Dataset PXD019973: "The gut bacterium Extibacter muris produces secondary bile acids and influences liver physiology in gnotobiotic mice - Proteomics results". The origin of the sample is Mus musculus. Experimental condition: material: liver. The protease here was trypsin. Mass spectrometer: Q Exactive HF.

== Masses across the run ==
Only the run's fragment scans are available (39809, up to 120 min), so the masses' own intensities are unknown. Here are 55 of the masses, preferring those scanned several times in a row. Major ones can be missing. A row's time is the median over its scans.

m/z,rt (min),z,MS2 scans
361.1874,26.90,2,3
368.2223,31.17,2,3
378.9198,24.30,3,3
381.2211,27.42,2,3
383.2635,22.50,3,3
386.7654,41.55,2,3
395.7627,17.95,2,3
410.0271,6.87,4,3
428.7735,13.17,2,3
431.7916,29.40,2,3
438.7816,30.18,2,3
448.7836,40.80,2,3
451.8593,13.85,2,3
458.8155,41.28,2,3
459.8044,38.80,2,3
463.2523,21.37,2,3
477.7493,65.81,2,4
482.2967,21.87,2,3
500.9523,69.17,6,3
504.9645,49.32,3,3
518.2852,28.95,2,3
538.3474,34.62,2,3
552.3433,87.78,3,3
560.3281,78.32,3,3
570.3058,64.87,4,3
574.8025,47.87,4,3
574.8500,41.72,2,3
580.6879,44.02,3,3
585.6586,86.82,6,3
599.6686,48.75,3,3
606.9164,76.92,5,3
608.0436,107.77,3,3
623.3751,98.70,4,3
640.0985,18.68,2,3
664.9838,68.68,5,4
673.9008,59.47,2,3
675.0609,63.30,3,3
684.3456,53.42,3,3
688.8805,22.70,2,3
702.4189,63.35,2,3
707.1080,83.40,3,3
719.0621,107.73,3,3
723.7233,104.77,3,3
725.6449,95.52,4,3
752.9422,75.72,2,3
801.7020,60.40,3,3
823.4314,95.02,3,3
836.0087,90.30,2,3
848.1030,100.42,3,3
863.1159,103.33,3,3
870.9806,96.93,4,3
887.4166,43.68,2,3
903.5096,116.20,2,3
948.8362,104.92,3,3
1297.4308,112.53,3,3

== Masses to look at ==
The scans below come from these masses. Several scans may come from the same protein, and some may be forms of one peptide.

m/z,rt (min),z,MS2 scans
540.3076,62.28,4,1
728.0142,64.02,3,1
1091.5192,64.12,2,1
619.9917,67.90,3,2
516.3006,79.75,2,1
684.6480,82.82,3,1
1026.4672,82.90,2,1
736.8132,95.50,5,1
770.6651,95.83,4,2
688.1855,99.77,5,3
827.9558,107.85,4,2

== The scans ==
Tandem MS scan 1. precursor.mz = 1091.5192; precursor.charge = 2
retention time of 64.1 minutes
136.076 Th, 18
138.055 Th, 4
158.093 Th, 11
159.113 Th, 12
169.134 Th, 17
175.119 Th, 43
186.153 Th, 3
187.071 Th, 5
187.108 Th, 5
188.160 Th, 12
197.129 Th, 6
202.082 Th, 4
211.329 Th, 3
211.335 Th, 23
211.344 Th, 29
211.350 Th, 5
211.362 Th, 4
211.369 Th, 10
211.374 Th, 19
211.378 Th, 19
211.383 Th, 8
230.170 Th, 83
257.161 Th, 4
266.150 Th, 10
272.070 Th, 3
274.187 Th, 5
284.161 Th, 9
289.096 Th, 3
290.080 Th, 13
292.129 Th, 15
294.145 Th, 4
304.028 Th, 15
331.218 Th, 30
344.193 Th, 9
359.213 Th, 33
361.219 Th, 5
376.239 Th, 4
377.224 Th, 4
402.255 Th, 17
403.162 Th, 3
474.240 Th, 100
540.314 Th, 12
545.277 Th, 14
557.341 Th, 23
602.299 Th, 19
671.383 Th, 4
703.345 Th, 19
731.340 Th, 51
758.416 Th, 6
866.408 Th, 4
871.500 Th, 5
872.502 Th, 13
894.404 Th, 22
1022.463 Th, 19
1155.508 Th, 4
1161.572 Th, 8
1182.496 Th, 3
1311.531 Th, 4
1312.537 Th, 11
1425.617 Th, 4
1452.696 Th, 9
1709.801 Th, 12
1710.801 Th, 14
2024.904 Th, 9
Assignments: y(1) +R 175.119, y(2) +V 274.187, y(3) +S 361.219, y(5) +PV 557.341, y(6) +N 671.383, y(7) +S 758.416, y(8) +I 871.500, b(1) +(tmt)-E 359.213, b(2) +D 474.240, b(3) +A 545.277, b(4) +G 602.299, b(5) +E 731.340, b(6) +Y 894.404, b(7) +Q 1022.463, b(8) +C(cam) 1182.496, b(9) +E 1311.531, y(1)-NH3 158.093, y(2)-NH3 257.161, y(3)-NH3 344.193, y(5)-NH3 540.314, a(1) 331.218, a(5) 703.345, a(6) 866.408, int VS-CO 159.113, int PV-CO 169.134, int DA 187.071, int VS 187.108, int PV 197.129, int SN 202.082, int PVS-H2O 266.150, int C(cam)E-H2O 272.070, int PVS 284.161, int QC(cam) 289.096, int C(cam)E 290.080, int YQ 292.129, int C(cam)EI 403.162, Imm-Y 136.076, cleaved tag 230.170
Best hit: (tmt)-EDAGEYQC(cam)EISNPVSVR, 99%

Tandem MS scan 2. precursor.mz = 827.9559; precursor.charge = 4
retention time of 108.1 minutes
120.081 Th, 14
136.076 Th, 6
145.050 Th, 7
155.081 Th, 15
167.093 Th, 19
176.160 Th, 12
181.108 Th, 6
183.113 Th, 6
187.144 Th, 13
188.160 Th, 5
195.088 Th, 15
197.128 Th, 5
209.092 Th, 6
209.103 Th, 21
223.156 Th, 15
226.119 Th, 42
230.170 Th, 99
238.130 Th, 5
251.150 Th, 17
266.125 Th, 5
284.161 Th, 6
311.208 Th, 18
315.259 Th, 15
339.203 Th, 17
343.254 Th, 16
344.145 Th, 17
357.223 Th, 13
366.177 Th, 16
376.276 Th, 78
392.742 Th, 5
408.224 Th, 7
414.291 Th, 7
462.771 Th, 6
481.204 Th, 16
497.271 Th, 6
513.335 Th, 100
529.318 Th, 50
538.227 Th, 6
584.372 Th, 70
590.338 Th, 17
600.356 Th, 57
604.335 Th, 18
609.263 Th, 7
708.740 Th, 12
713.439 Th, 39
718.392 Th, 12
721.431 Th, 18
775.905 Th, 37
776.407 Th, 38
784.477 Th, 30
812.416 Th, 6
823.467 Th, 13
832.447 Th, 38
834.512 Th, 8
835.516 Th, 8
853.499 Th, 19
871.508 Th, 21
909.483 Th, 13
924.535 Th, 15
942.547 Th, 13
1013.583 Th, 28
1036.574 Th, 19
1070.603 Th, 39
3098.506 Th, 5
Assignments: y(1) +K(tmt) 376.276, y(2) +H 513.335, y(3) +A 584.372, y(4) +H 721.431, y(5) +L 834.512, y(7) +SD 1036.574, y(14)++ 823.467, b(1) +(tmt)-I 343.254, b(2) +A 414.291, b(3) +D 529.318, b(4) +A 600.356, b(5) +L 713.439, b(6) +A 784.477, b(7) +S 871.508, b(8) +A 942.547, b(9) +A 1013.583, b(10) +G 1070.603, b(11)++ +H 604.335, b(13)++ +LD 718.392, b(14)++ +D 775.905, b(15)++ +L 832.447, b(17)++ +PG 909.483, b(7)-H2O 853.499, b(8)-H2O 924.535, a(1) 315.259, int PG 155.081, int GH-CO 167.093, int HA-CO 181.108, int GH 195.088, int HA 209.103, int HL-CO 223.156, int PGA 226.119, int HL 251.150, int AGH 266.125, int LPGA 339.203, int LDD 344.145, int HLD 366.177, int HLDD 481.204, int PGALSA 497.271, cleaved tag 230.170, b(14)++ iso1 776.407, y(5) iso1 835.516
Best hit: (tmt)-IADALASAAGHLDDLPGALSALSDLHAHK(tmt), 99%

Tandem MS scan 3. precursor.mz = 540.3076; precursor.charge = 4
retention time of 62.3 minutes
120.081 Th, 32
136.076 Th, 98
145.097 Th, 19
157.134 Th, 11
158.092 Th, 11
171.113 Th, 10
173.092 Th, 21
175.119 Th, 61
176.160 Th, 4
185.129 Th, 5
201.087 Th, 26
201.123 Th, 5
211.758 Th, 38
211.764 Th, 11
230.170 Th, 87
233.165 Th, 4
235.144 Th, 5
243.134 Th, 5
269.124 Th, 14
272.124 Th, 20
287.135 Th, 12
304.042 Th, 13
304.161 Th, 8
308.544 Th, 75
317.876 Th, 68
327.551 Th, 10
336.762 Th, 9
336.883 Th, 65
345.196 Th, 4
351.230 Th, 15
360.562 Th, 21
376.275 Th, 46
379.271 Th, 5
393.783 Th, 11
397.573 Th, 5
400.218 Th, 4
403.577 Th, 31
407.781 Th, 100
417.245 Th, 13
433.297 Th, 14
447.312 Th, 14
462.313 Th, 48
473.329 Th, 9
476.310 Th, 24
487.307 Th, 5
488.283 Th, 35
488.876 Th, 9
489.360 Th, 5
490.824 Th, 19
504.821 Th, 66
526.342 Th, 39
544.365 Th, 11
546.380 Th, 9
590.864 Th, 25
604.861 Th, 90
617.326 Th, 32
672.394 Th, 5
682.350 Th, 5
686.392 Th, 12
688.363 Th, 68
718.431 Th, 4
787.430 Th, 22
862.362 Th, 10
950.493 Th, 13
Assignments: y(1) +R 175.119, y(2) +E 304.161, y(3) +L 417.245, y(4) +A 488.283, y(5) +E 617.326, y(6) +A 688.363, y(7) +V 787.430, y(8) +Y 950.493, b(3)++ +(tmt)-K(tmt)IG 379.271, b(4)++ +G 407.781, b(5)++ +H 476.310, b(5)+++ 317.876, b(6)++ +G 504.821, b(6)+++ 336.883, b(7)+++ +A 360.562, b(8)++ +E 604.861, b(8)+++ 403.577, b(9)++ +Y 686.392, y(1)-NH3 158.092, y(2)-NH3 287.135, y(3)-NH3 400.218, int AL-CO 157.134, int IG 171.113, int AE-CO 173.092, int AL 185.129, int AE 201.087, int LE 243.134, int AEA 272.124, Imm-Y 136.076, cleaved tag 230.170
Best hit: (tmt)-K(tmt)IGGHGAEYVAEALER, 99%

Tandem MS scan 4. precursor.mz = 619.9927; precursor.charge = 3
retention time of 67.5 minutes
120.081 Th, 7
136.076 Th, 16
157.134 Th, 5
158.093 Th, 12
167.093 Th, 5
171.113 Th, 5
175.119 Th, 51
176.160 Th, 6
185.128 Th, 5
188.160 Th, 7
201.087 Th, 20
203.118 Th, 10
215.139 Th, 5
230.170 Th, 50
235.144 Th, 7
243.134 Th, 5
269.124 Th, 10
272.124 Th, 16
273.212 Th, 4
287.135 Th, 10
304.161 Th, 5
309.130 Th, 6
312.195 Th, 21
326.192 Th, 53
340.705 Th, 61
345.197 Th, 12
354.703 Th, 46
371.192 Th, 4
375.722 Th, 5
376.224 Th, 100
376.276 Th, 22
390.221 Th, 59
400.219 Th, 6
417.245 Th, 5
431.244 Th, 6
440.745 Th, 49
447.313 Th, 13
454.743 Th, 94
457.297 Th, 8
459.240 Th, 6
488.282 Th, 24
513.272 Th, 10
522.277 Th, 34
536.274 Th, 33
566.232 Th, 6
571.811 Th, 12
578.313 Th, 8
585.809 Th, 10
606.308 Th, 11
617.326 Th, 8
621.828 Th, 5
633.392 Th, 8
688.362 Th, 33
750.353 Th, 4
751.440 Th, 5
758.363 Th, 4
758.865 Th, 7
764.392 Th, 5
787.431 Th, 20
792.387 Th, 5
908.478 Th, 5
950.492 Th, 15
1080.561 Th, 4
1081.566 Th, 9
Compared with scan 3, the neutral mass is about 300.25 Da lighter. Recurring here: scan 3's y(1), y(2), y(3), y(4), y(5), y(6), y(7) and y(8). Moved by the same mass, divided by the ion's charge: scan 3's b(5)++ to 326.192 (b(4)++ here), b(6)++ to 354.703 (b(5)++ here), b(8)++ to 454.743 (b(7)++ here), b(9)++ to 536.274 (b(8)++ here).
Assignments: y(1) +R 175.119, y(2) +E 304.161, y(3) +L 417.245, y(4) +A 488.282, y(5) +E 617.326, y(6) +A 688.362, y(7) +V 787.431, y(8) +Y 950.492, y(14)++ 758.363, b(3) +(tmt)-IGG 457.297, b(4)++ +H(cam) 326.192, b(5)++ +G 354.703, b(6)++ +A 390.221, b(7) +E 908.478, b(7)++ 454.743, b(8)++ +Y 536.274, b(9)++ +V 585.809, y(1)-NH3 158.093, y(2)-NH3 287.135, y(3)-NH3 400.219, int AL-CO 157.134, int VA 171.113, int AL 185.128, int AE 201.087, int LE-CO 215.139, int LE 243.134, int AEA 272.124, int GGH(cam) 309.130, int VAEA 371.192, Imm-Y 136.076, cleaved tag 230.170, y(14)++ iso1 758.865
Best hit: (tmt)-IGGH(cam)GAEYVAEALER, 75%

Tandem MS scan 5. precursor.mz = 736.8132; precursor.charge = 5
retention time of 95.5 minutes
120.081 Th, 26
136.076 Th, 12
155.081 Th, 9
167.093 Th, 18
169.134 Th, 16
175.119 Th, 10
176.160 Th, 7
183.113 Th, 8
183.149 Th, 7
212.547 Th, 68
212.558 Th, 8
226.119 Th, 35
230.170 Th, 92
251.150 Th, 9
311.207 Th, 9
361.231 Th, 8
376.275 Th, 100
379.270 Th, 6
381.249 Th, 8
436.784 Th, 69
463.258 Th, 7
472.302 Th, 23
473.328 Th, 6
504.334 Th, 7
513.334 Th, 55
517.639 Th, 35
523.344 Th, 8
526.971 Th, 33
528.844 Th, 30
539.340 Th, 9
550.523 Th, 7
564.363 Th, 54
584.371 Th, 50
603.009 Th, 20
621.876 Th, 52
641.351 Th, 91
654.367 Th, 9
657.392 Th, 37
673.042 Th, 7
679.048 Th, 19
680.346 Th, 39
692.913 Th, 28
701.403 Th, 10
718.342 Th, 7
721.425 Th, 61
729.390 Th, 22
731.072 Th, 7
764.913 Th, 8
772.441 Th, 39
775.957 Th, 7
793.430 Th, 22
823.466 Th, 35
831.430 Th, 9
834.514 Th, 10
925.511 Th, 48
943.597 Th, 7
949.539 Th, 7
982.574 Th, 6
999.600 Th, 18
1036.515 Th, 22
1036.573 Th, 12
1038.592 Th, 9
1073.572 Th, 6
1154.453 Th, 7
Assignments: y(1) +K(tmt) 376.275, y(2) +H 513.334, y(3) +A 584.371, y(4) +H 721.425, y(5) +L 834.514, y(6) +D 949.539, y(7) +S 1036.573, y(10)++ +SAL 654.367, y(14)++ 823.466, b(3)++ +(tmt)-K(tmt)VA 379.270, b(4)++ +D 436.784, b(5) +A 943.597, b(5)++ 472.302, b(6)++ +L 528.844, b(7)++ +A 564.363, b(8)++ +N(deam) 621.876, b(9)++ +A 657.392, b(10)++ +A 692.913, b(12)+++ +GH 526.971, b(14)+++ +LD 603.009, b(15)+++ +D 641.351, b(16)+++ +L 679.048, int PG 155.081, int PGA 226.119, int HL 251.150, cleaved tag 230.170
Best hit: (tmt)-K(tmt)VADALAN(deam)AAGHLDDLPGALSALSDLHAHK(tmt), 99%

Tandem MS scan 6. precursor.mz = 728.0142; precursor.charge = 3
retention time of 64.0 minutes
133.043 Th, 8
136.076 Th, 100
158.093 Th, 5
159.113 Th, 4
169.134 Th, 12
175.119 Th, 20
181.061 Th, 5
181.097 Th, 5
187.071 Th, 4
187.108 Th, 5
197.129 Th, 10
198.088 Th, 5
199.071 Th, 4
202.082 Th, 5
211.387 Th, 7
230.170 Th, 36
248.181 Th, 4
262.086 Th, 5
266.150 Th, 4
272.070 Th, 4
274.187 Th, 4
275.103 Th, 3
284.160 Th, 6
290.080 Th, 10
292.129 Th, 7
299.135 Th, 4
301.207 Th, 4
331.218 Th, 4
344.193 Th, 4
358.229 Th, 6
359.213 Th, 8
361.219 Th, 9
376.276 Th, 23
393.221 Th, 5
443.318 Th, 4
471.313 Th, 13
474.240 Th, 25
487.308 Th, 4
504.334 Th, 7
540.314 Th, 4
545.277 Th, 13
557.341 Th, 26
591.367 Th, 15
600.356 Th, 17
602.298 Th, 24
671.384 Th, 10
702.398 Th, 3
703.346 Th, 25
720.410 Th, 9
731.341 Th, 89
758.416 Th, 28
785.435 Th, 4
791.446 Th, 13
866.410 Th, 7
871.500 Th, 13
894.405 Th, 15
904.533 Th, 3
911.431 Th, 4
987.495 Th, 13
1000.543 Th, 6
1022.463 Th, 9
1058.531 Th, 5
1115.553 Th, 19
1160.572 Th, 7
The same neutral mass as scan 1, at another charge and at about the same time. The peaks in common include scan 1's b(7), y(1), y(2), y(3), y(5), y(6), y(7) and y(8).
Assignments: y(1) +R 175.119, y(2) +V 274.187, y(3) +S 361.219, y(5) +PV 557.341, y(6) +N 671.384, y(7) +S 758.416, y(8) +I 871.500, y(9) +E 1000.543, y(10) +C(cam) 1160.572, b(1) +(tmt)-E 359.213, b(2) +D 474.240, b(3) +A 545.277, b(4) +G 602.298, b(5) +E 731.341, b(6) +Y 894.405, b(7) +Q 1022.463, y(1)-NH3 158.093, y(3)-NH3 344.193, y(5)-NH3 540.314, a(1) 331.218, a(5) 703.346, a(6) 866.410, int VS-CO 159.113, int PV-CO 169.134, int DA 187.071, int VS 187.108, int PV 197.129, int SN 202.082, int C(cam)E-CO 262.086, int PVS-H2O 266.150, int C(cam)E-H2O 272.070, int PVS 284.160, int C(cam)E 290.080, int YQ 292.129, int SNP 299.135, Imm-C(cam) 133.043, Imm-Y 136.076, cleaved tag 230.170
Best hit: (tmt)-EDAGEYQC(cam)EISNPVSVR, 99%

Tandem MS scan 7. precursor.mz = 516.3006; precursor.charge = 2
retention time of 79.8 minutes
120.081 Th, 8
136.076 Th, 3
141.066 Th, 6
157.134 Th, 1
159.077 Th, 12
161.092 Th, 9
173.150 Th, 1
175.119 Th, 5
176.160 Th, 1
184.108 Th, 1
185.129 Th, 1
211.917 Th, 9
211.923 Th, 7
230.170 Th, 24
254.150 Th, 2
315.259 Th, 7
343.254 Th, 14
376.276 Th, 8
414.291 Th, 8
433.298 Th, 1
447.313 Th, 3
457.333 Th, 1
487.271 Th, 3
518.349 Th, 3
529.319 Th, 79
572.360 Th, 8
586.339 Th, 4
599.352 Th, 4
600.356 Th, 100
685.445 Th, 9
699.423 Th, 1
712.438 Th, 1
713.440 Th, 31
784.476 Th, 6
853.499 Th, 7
Against scan 2, the neutral mass is about 2277.21 Da lighter. Recurring here: scan 2's b(1), b(2), b(3), b(4), b(5) and b(6).
Assignments: y(2) +AA 161.092, b(1) +(tmt)-I 343.254, b(2) +A 414.291, b(3) +D 529.319, b(4) +A 600.356, b(5) +L 713.440, b(6) +A 784.476, b(7)-H2O 853.499, a(1) 315.259, a(4) 572.360, a(5) 685.445, int AS-H2O 141.066, int AL-CO 157.134, int AS 159.077, int AL 185.129, cleaved tag 230.170
Best hit: (tmt)-IADALASAA, 99%

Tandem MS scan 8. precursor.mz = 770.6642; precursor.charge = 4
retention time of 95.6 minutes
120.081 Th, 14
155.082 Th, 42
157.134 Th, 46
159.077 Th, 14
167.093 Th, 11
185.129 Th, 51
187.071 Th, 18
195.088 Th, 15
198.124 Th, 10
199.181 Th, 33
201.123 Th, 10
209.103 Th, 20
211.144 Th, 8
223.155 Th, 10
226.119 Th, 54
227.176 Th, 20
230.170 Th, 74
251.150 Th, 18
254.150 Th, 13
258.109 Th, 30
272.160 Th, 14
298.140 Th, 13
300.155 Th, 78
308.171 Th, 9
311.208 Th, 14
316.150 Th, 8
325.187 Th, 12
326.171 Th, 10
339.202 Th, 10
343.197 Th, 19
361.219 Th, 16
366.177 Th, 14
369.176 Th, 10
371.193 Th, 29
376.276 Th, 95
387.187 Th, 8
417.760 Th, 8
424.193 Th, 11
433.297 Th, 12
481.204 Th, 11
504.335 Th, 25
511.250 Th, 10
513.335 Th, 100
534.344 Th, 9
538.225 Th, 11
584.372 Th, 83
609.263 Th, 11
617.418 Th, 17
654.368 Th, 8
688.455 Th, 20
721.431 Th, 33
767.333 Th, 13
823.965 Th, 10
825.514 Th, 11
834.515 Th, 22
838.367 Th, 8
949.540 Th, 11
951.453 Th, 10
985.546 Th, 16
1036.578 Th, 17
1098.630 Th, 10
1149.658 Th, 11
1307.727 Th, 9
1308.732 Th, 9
Relative to scan 2, this peptide measures about 229.17 Da lighter. Shared peaks include scan 2's y(1), y(2), y(3), y(4), y(5) and y(7). Moved by the same mass: that scan's b(2) to 185.129, b(3) to 300.155, b(4) to 371.193.
Assignments: y(1) +K(tmt) 376.276, y(2) +H 513.335, y(3) +A 584.372, y(4) +H 721.431, y(4)++ 361.219, y(5) +L 834.515, y(5)++ 417.760, y(6) +D 949.540, y(7) +S 1036.578, y(8) +L 1149.658, y(10) +SA 1307.727, y(10)++ 654.368, b(2) +IA 185.129, b(3) +D 300.155, b(4) +A 371.193, a(2) 157.134, a(3) 272.160, a(4) 343.197, int PG 155.082, int AS 159.077, int GH-CO 167.093, int AD 187.071, int GH 195.088, int LS 201.123, int HA 209.103, int LP 211.144, int HL-CO 223.155, int PGA 226.119, int HL 251.150, int ADA 258.109, int LSD-H2O 298.140, int GHL 308.171, int LSD 316.150, int DLP 326.171, int LPGA 339.202, int HLD 366.177, int ALSD 387.187, int HLDD 481.204, cleaved tag 230.170, y(10) iso1 1308.732
Best hit: IADALASAAGHLDDLPGALSALSDLHAHK(tmt), 90%

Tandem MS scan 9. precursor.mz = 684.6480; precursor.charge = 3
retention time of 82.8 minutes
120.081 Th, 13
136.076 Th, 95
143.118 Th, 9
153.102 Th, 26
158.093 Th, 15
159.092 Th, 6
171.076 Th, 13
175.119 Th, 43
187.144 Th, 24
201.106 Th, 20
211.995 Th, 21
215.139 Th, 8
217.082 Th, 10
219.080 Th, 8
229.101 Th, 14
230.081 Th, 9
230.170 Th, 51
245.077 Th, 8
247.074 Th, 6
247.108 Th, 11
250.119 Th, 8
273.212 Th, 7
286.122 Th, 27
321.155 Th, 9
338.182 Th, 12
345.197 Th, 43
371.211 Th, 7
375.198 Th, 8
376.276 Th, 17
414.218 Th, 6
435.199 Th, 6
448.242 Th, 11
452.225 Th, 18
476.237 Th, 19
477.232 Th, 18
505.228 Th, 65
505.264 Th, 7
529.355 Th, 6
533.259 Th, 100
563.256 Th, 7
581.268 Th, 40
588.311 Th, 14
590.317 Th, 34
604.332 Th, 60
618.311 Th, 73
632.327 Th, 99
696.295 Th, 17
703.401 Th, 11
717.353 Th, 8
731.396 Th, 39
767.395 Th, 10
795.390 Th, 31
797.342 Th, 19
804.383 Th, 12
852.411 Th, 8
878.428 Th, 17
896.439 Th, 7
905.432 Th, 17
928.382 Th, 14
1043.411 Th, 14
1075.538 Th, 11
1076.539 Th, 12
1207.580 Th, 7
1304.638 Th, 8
Assignments: y(1) +R 175.119, y(2) +Y 338.182, y(3) +N 452.225, y(4) +E 581.268, y(5) +D 696.295, y(6) +T 797.342, y(7) +M 928.382, y(8) +D 1043.411, b(1) +(tmt)-D 345.197, b(2) +M 476.237, b(3) +G 533.259, b(4) +V 632.327, b(5) +Y 795.390, b(6) +T 896.439, y(1)-NH3 158.093, y(2)-NH3 321.155, y(3)-NH3 435.199, y(4)-H2O 563.256, b(6)-H2O 878.428, a(2) 448.242, a(3) 505.264, a(4) 604.332, a(5) 767.395, int TL-CO 187.144, int TL 215.139, int TD 217.082, int DM-CO 219.080, int DE 245.077, int DM 247.074, Imm-Y 136.076, cleaved tag 230.170
Best hit: (tmt)-DMGVYTLDMTDENYR, 99%

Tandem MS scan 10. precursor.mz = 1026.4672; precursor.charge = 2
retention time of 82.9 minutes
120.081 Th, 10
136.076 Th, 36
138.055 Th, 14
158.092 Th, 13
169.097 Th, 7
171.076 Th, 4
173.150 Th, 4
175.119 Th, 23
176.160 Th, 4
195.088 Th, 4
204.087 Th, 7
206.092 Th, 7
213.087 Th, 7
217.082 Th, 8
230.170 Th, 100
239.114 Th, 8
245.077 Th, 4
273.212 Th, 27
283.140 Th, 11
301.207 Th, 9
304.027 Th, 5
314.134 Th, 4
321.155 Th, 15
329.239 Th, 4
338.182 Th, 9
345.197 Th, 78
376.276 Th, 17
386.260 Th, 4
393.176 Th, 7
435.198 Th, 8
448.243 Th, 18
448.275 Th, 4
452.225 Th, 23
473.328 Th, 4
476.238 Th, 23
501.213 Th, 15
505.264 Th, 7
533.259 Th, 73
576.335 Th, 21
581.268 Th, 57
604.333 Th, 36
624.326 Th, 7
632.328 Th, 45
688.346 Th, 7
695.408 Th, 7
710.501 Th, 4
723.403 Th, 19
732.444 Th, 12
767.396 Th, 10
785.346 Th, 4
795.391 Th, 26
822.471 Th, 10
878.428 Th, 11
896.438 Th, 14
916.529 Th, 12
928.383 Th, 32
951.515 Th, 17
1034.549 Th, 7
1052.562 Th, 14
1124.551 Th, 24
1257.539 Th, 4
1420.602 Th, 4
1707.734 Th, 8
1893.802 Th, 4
The same neutral mass as scan 9, at another charge and at about the same time. Shared peaks include that scan's b(4), b(5), b(6), y(1), y(2), y(3), y(4) and y(7).
Assignments: y(1) +R 175.119, y(2) +Y 338.182, y(3) +N 452.225, y(4) +E 581.268, y(7) +MTD 928.383, y(10) +TLD 1257.539, y(11) +Y 1420.602, y(14) +MGV 1707.734, b(1) +(tmt)-D 345.197, b(2) +M 476.238, b(3) +G 533.259, b(4) +V 632.328, b(5) +Y 795.391, b(6) +T 896.438, b(8) +LD 1124.551, y(1)-NH3 158.092, y(2)-NH3 321.155, y(3)-NH3 435.198, b(6)-H2O 878.428, a(2) 448.243, a(3) 505.264, a(4) 604.333, a(5) 767.396, int TD 217.082, int DE 245.077, Imm-Y 136.076, cleaved tag 230.170
Best hit: (tmt)-DMGVYTLDMTDENYR, 99%
Probably co-isolated: (tmt)-AFQFVETHGEVC(cam)PANWTPESPTIK(tmt)PSPTASK(tmt)/4 at m/z 1026.04, with y(1) 376.276, b(2) 448.275, b(3) 576.335, b(4) 723.403, y(5) 732.444, b(5) 822.471, y(7) 916.529, b(6) 951.515, b(7) 1052.562

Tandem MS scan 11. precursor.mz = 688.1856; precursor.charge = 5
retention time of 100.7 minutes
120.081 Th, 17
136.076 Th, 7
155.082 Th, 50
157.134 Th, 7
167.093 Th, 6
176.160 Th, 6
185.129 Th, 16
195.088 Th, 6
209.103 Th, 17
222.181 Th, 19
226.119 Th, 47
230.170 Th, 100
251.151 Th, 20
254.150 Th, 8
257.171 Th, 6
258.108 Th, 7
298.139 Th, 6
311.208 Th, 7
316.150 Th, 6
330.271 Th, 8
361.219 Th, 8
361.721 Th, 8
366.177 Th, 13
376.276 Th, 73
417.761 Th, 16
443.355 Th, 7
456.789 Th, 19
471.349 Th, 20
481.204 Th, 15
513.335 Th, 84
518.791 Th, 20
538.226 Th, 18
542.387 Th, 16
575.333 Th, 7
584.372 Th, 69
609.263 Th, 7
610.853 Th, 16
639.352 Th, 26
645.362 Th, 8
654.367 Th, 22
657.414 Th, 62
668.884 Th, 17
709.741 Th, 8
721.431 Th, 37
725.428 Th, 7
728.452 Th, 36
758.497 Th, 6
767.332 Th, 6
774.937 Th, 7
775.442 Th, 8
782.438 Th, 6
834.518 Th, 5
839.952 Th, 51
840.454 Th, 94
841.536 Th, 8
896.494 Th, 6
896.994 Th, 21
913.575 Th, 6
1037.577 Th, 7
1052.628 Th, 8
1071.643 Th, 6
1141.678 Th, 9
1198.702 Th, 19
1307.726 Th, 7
Against scan 2, this peptide measures about 128.10 Da heavier. Shared peaks include scan 2's y(1), y(2), y(3), y(4) and y(5). Moved by the same mass: scan 2's b(1) to 471.349 (b(2) here), b(2) to 542.387 (b(3) here), b(3) to 657.414 (b(4) here), b(4) to 728.452 (b(5) here), b(5) to 841.536 (b(6) here).
Assignments: y(1) +K(tmt) 376.276, y(2) +H 513.335, y(2)++ 257.171, y(3) +A 584.372, y(4) +H 721.431, y(4)++ 361.219, y(5) +L 834.518, y(5)++ 417.761, y(7)++ +SD 518.791, y(8)++ +L 575.333, y(9)++ +A 610.853, y(10) +S 1307.726, y(10)++ 654.367, y(13)++ +GAL 774.937, b(2) +K(tmt)I 471.349, b(3) +A 542.387, b(4) +D 657.414, b(5) +A 728.452, b(6) +L 841.536, b(7)++ +A 456.789, b(10) +SAA 1141.678, b(11) +G 1198.702, b(14)++ +HLD 782.438, b(15)++ +D 839.952, b(16)++ +L 896.494, y(10)-H2O++ 645.362, b(9)-H2O 1052.628, a(1) 330.271, a(2) 443.355, int PG 155.082, int IA-CO 157.134, int GH-CO 167.093, int IA 185.129, int GH 195.088, int HA 209.103, int PGA 226.119, int HL 251.151, int ADA 258.108, int LSD-H2O 298.139, int LSD 316.150, int HLD 366.177, int HLDD 481.204, cleaved tag 230.170, y(13)++ iso1 775.442, b(15)++ iso1 840.454
Best hit: K(tmt)IADALASAAGHLDDLPGALSALSDLHAHK(tmt), 85%; else (tmt)-KIADALASAAGHLDDLPGALSALSDLHAHK(tmt), 15%
The fragments leave the site open.

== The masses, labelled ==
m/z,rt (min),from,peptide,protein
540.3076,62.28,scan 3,(tmt)-K(tmt)IGGHGAEYVAEALER,a variant or close relative of Hba
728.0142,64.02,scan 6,(tmt)-EDAGEYQC(cam)EISNPVSVR,Ceacam1
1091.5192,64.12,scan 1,(tmt)-EDAGEYQC(cam)EISNPVSVR,Ceacam1
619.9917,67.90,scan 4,(tmt)-IGGH(cam)GAEYVAEALER (uncertain),"a variant or close relative of Hba, if the peptide is right"
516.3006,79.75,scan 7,(tmt)-IADALASAA,a variant or close relative of Hba
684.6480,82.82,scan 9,(tmt)-DMGVYTLDMTDENYR,Ceacam1
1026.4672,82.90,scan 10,(tmt)-DMGVYTLDMTDENYR,Ceacam1
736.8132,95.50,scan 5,(tmt)-K(tmt)VADALAN(deam)AAGHLDDLPGALSALSDLHAHK(tmt),a variant or close relative of Hba
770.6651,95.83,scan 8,IADALASAAGHLDDLPGALSALSDLHAHK(tmt),a variant or close relative of Hba
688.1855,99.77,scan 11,K(tmt)IADALASAAGHLDDLPGALSALSDLHAHK(tmt) (site uncertain),a variant or close relative of Hba
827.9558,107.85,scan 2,(tmt)-IADALASAAGHLDDLPGALSALSDLHAHK(tmt),a variant or close relative of Hba

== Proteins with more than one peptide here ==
- Scans 1, 6, 9 and 10: 2 peptides of Cell adhesion molecule CEACAM1 (Ceacam1, P31809). These scans cover residues 116-130 and 387-403 of its 521 residues.
- Scans 2, 3, 5, 7, 8 and 11: 5 peptides of Hemoglobin subunit alpha (Hba, P01942) or of its close relatives. Scan 4 may belong here too.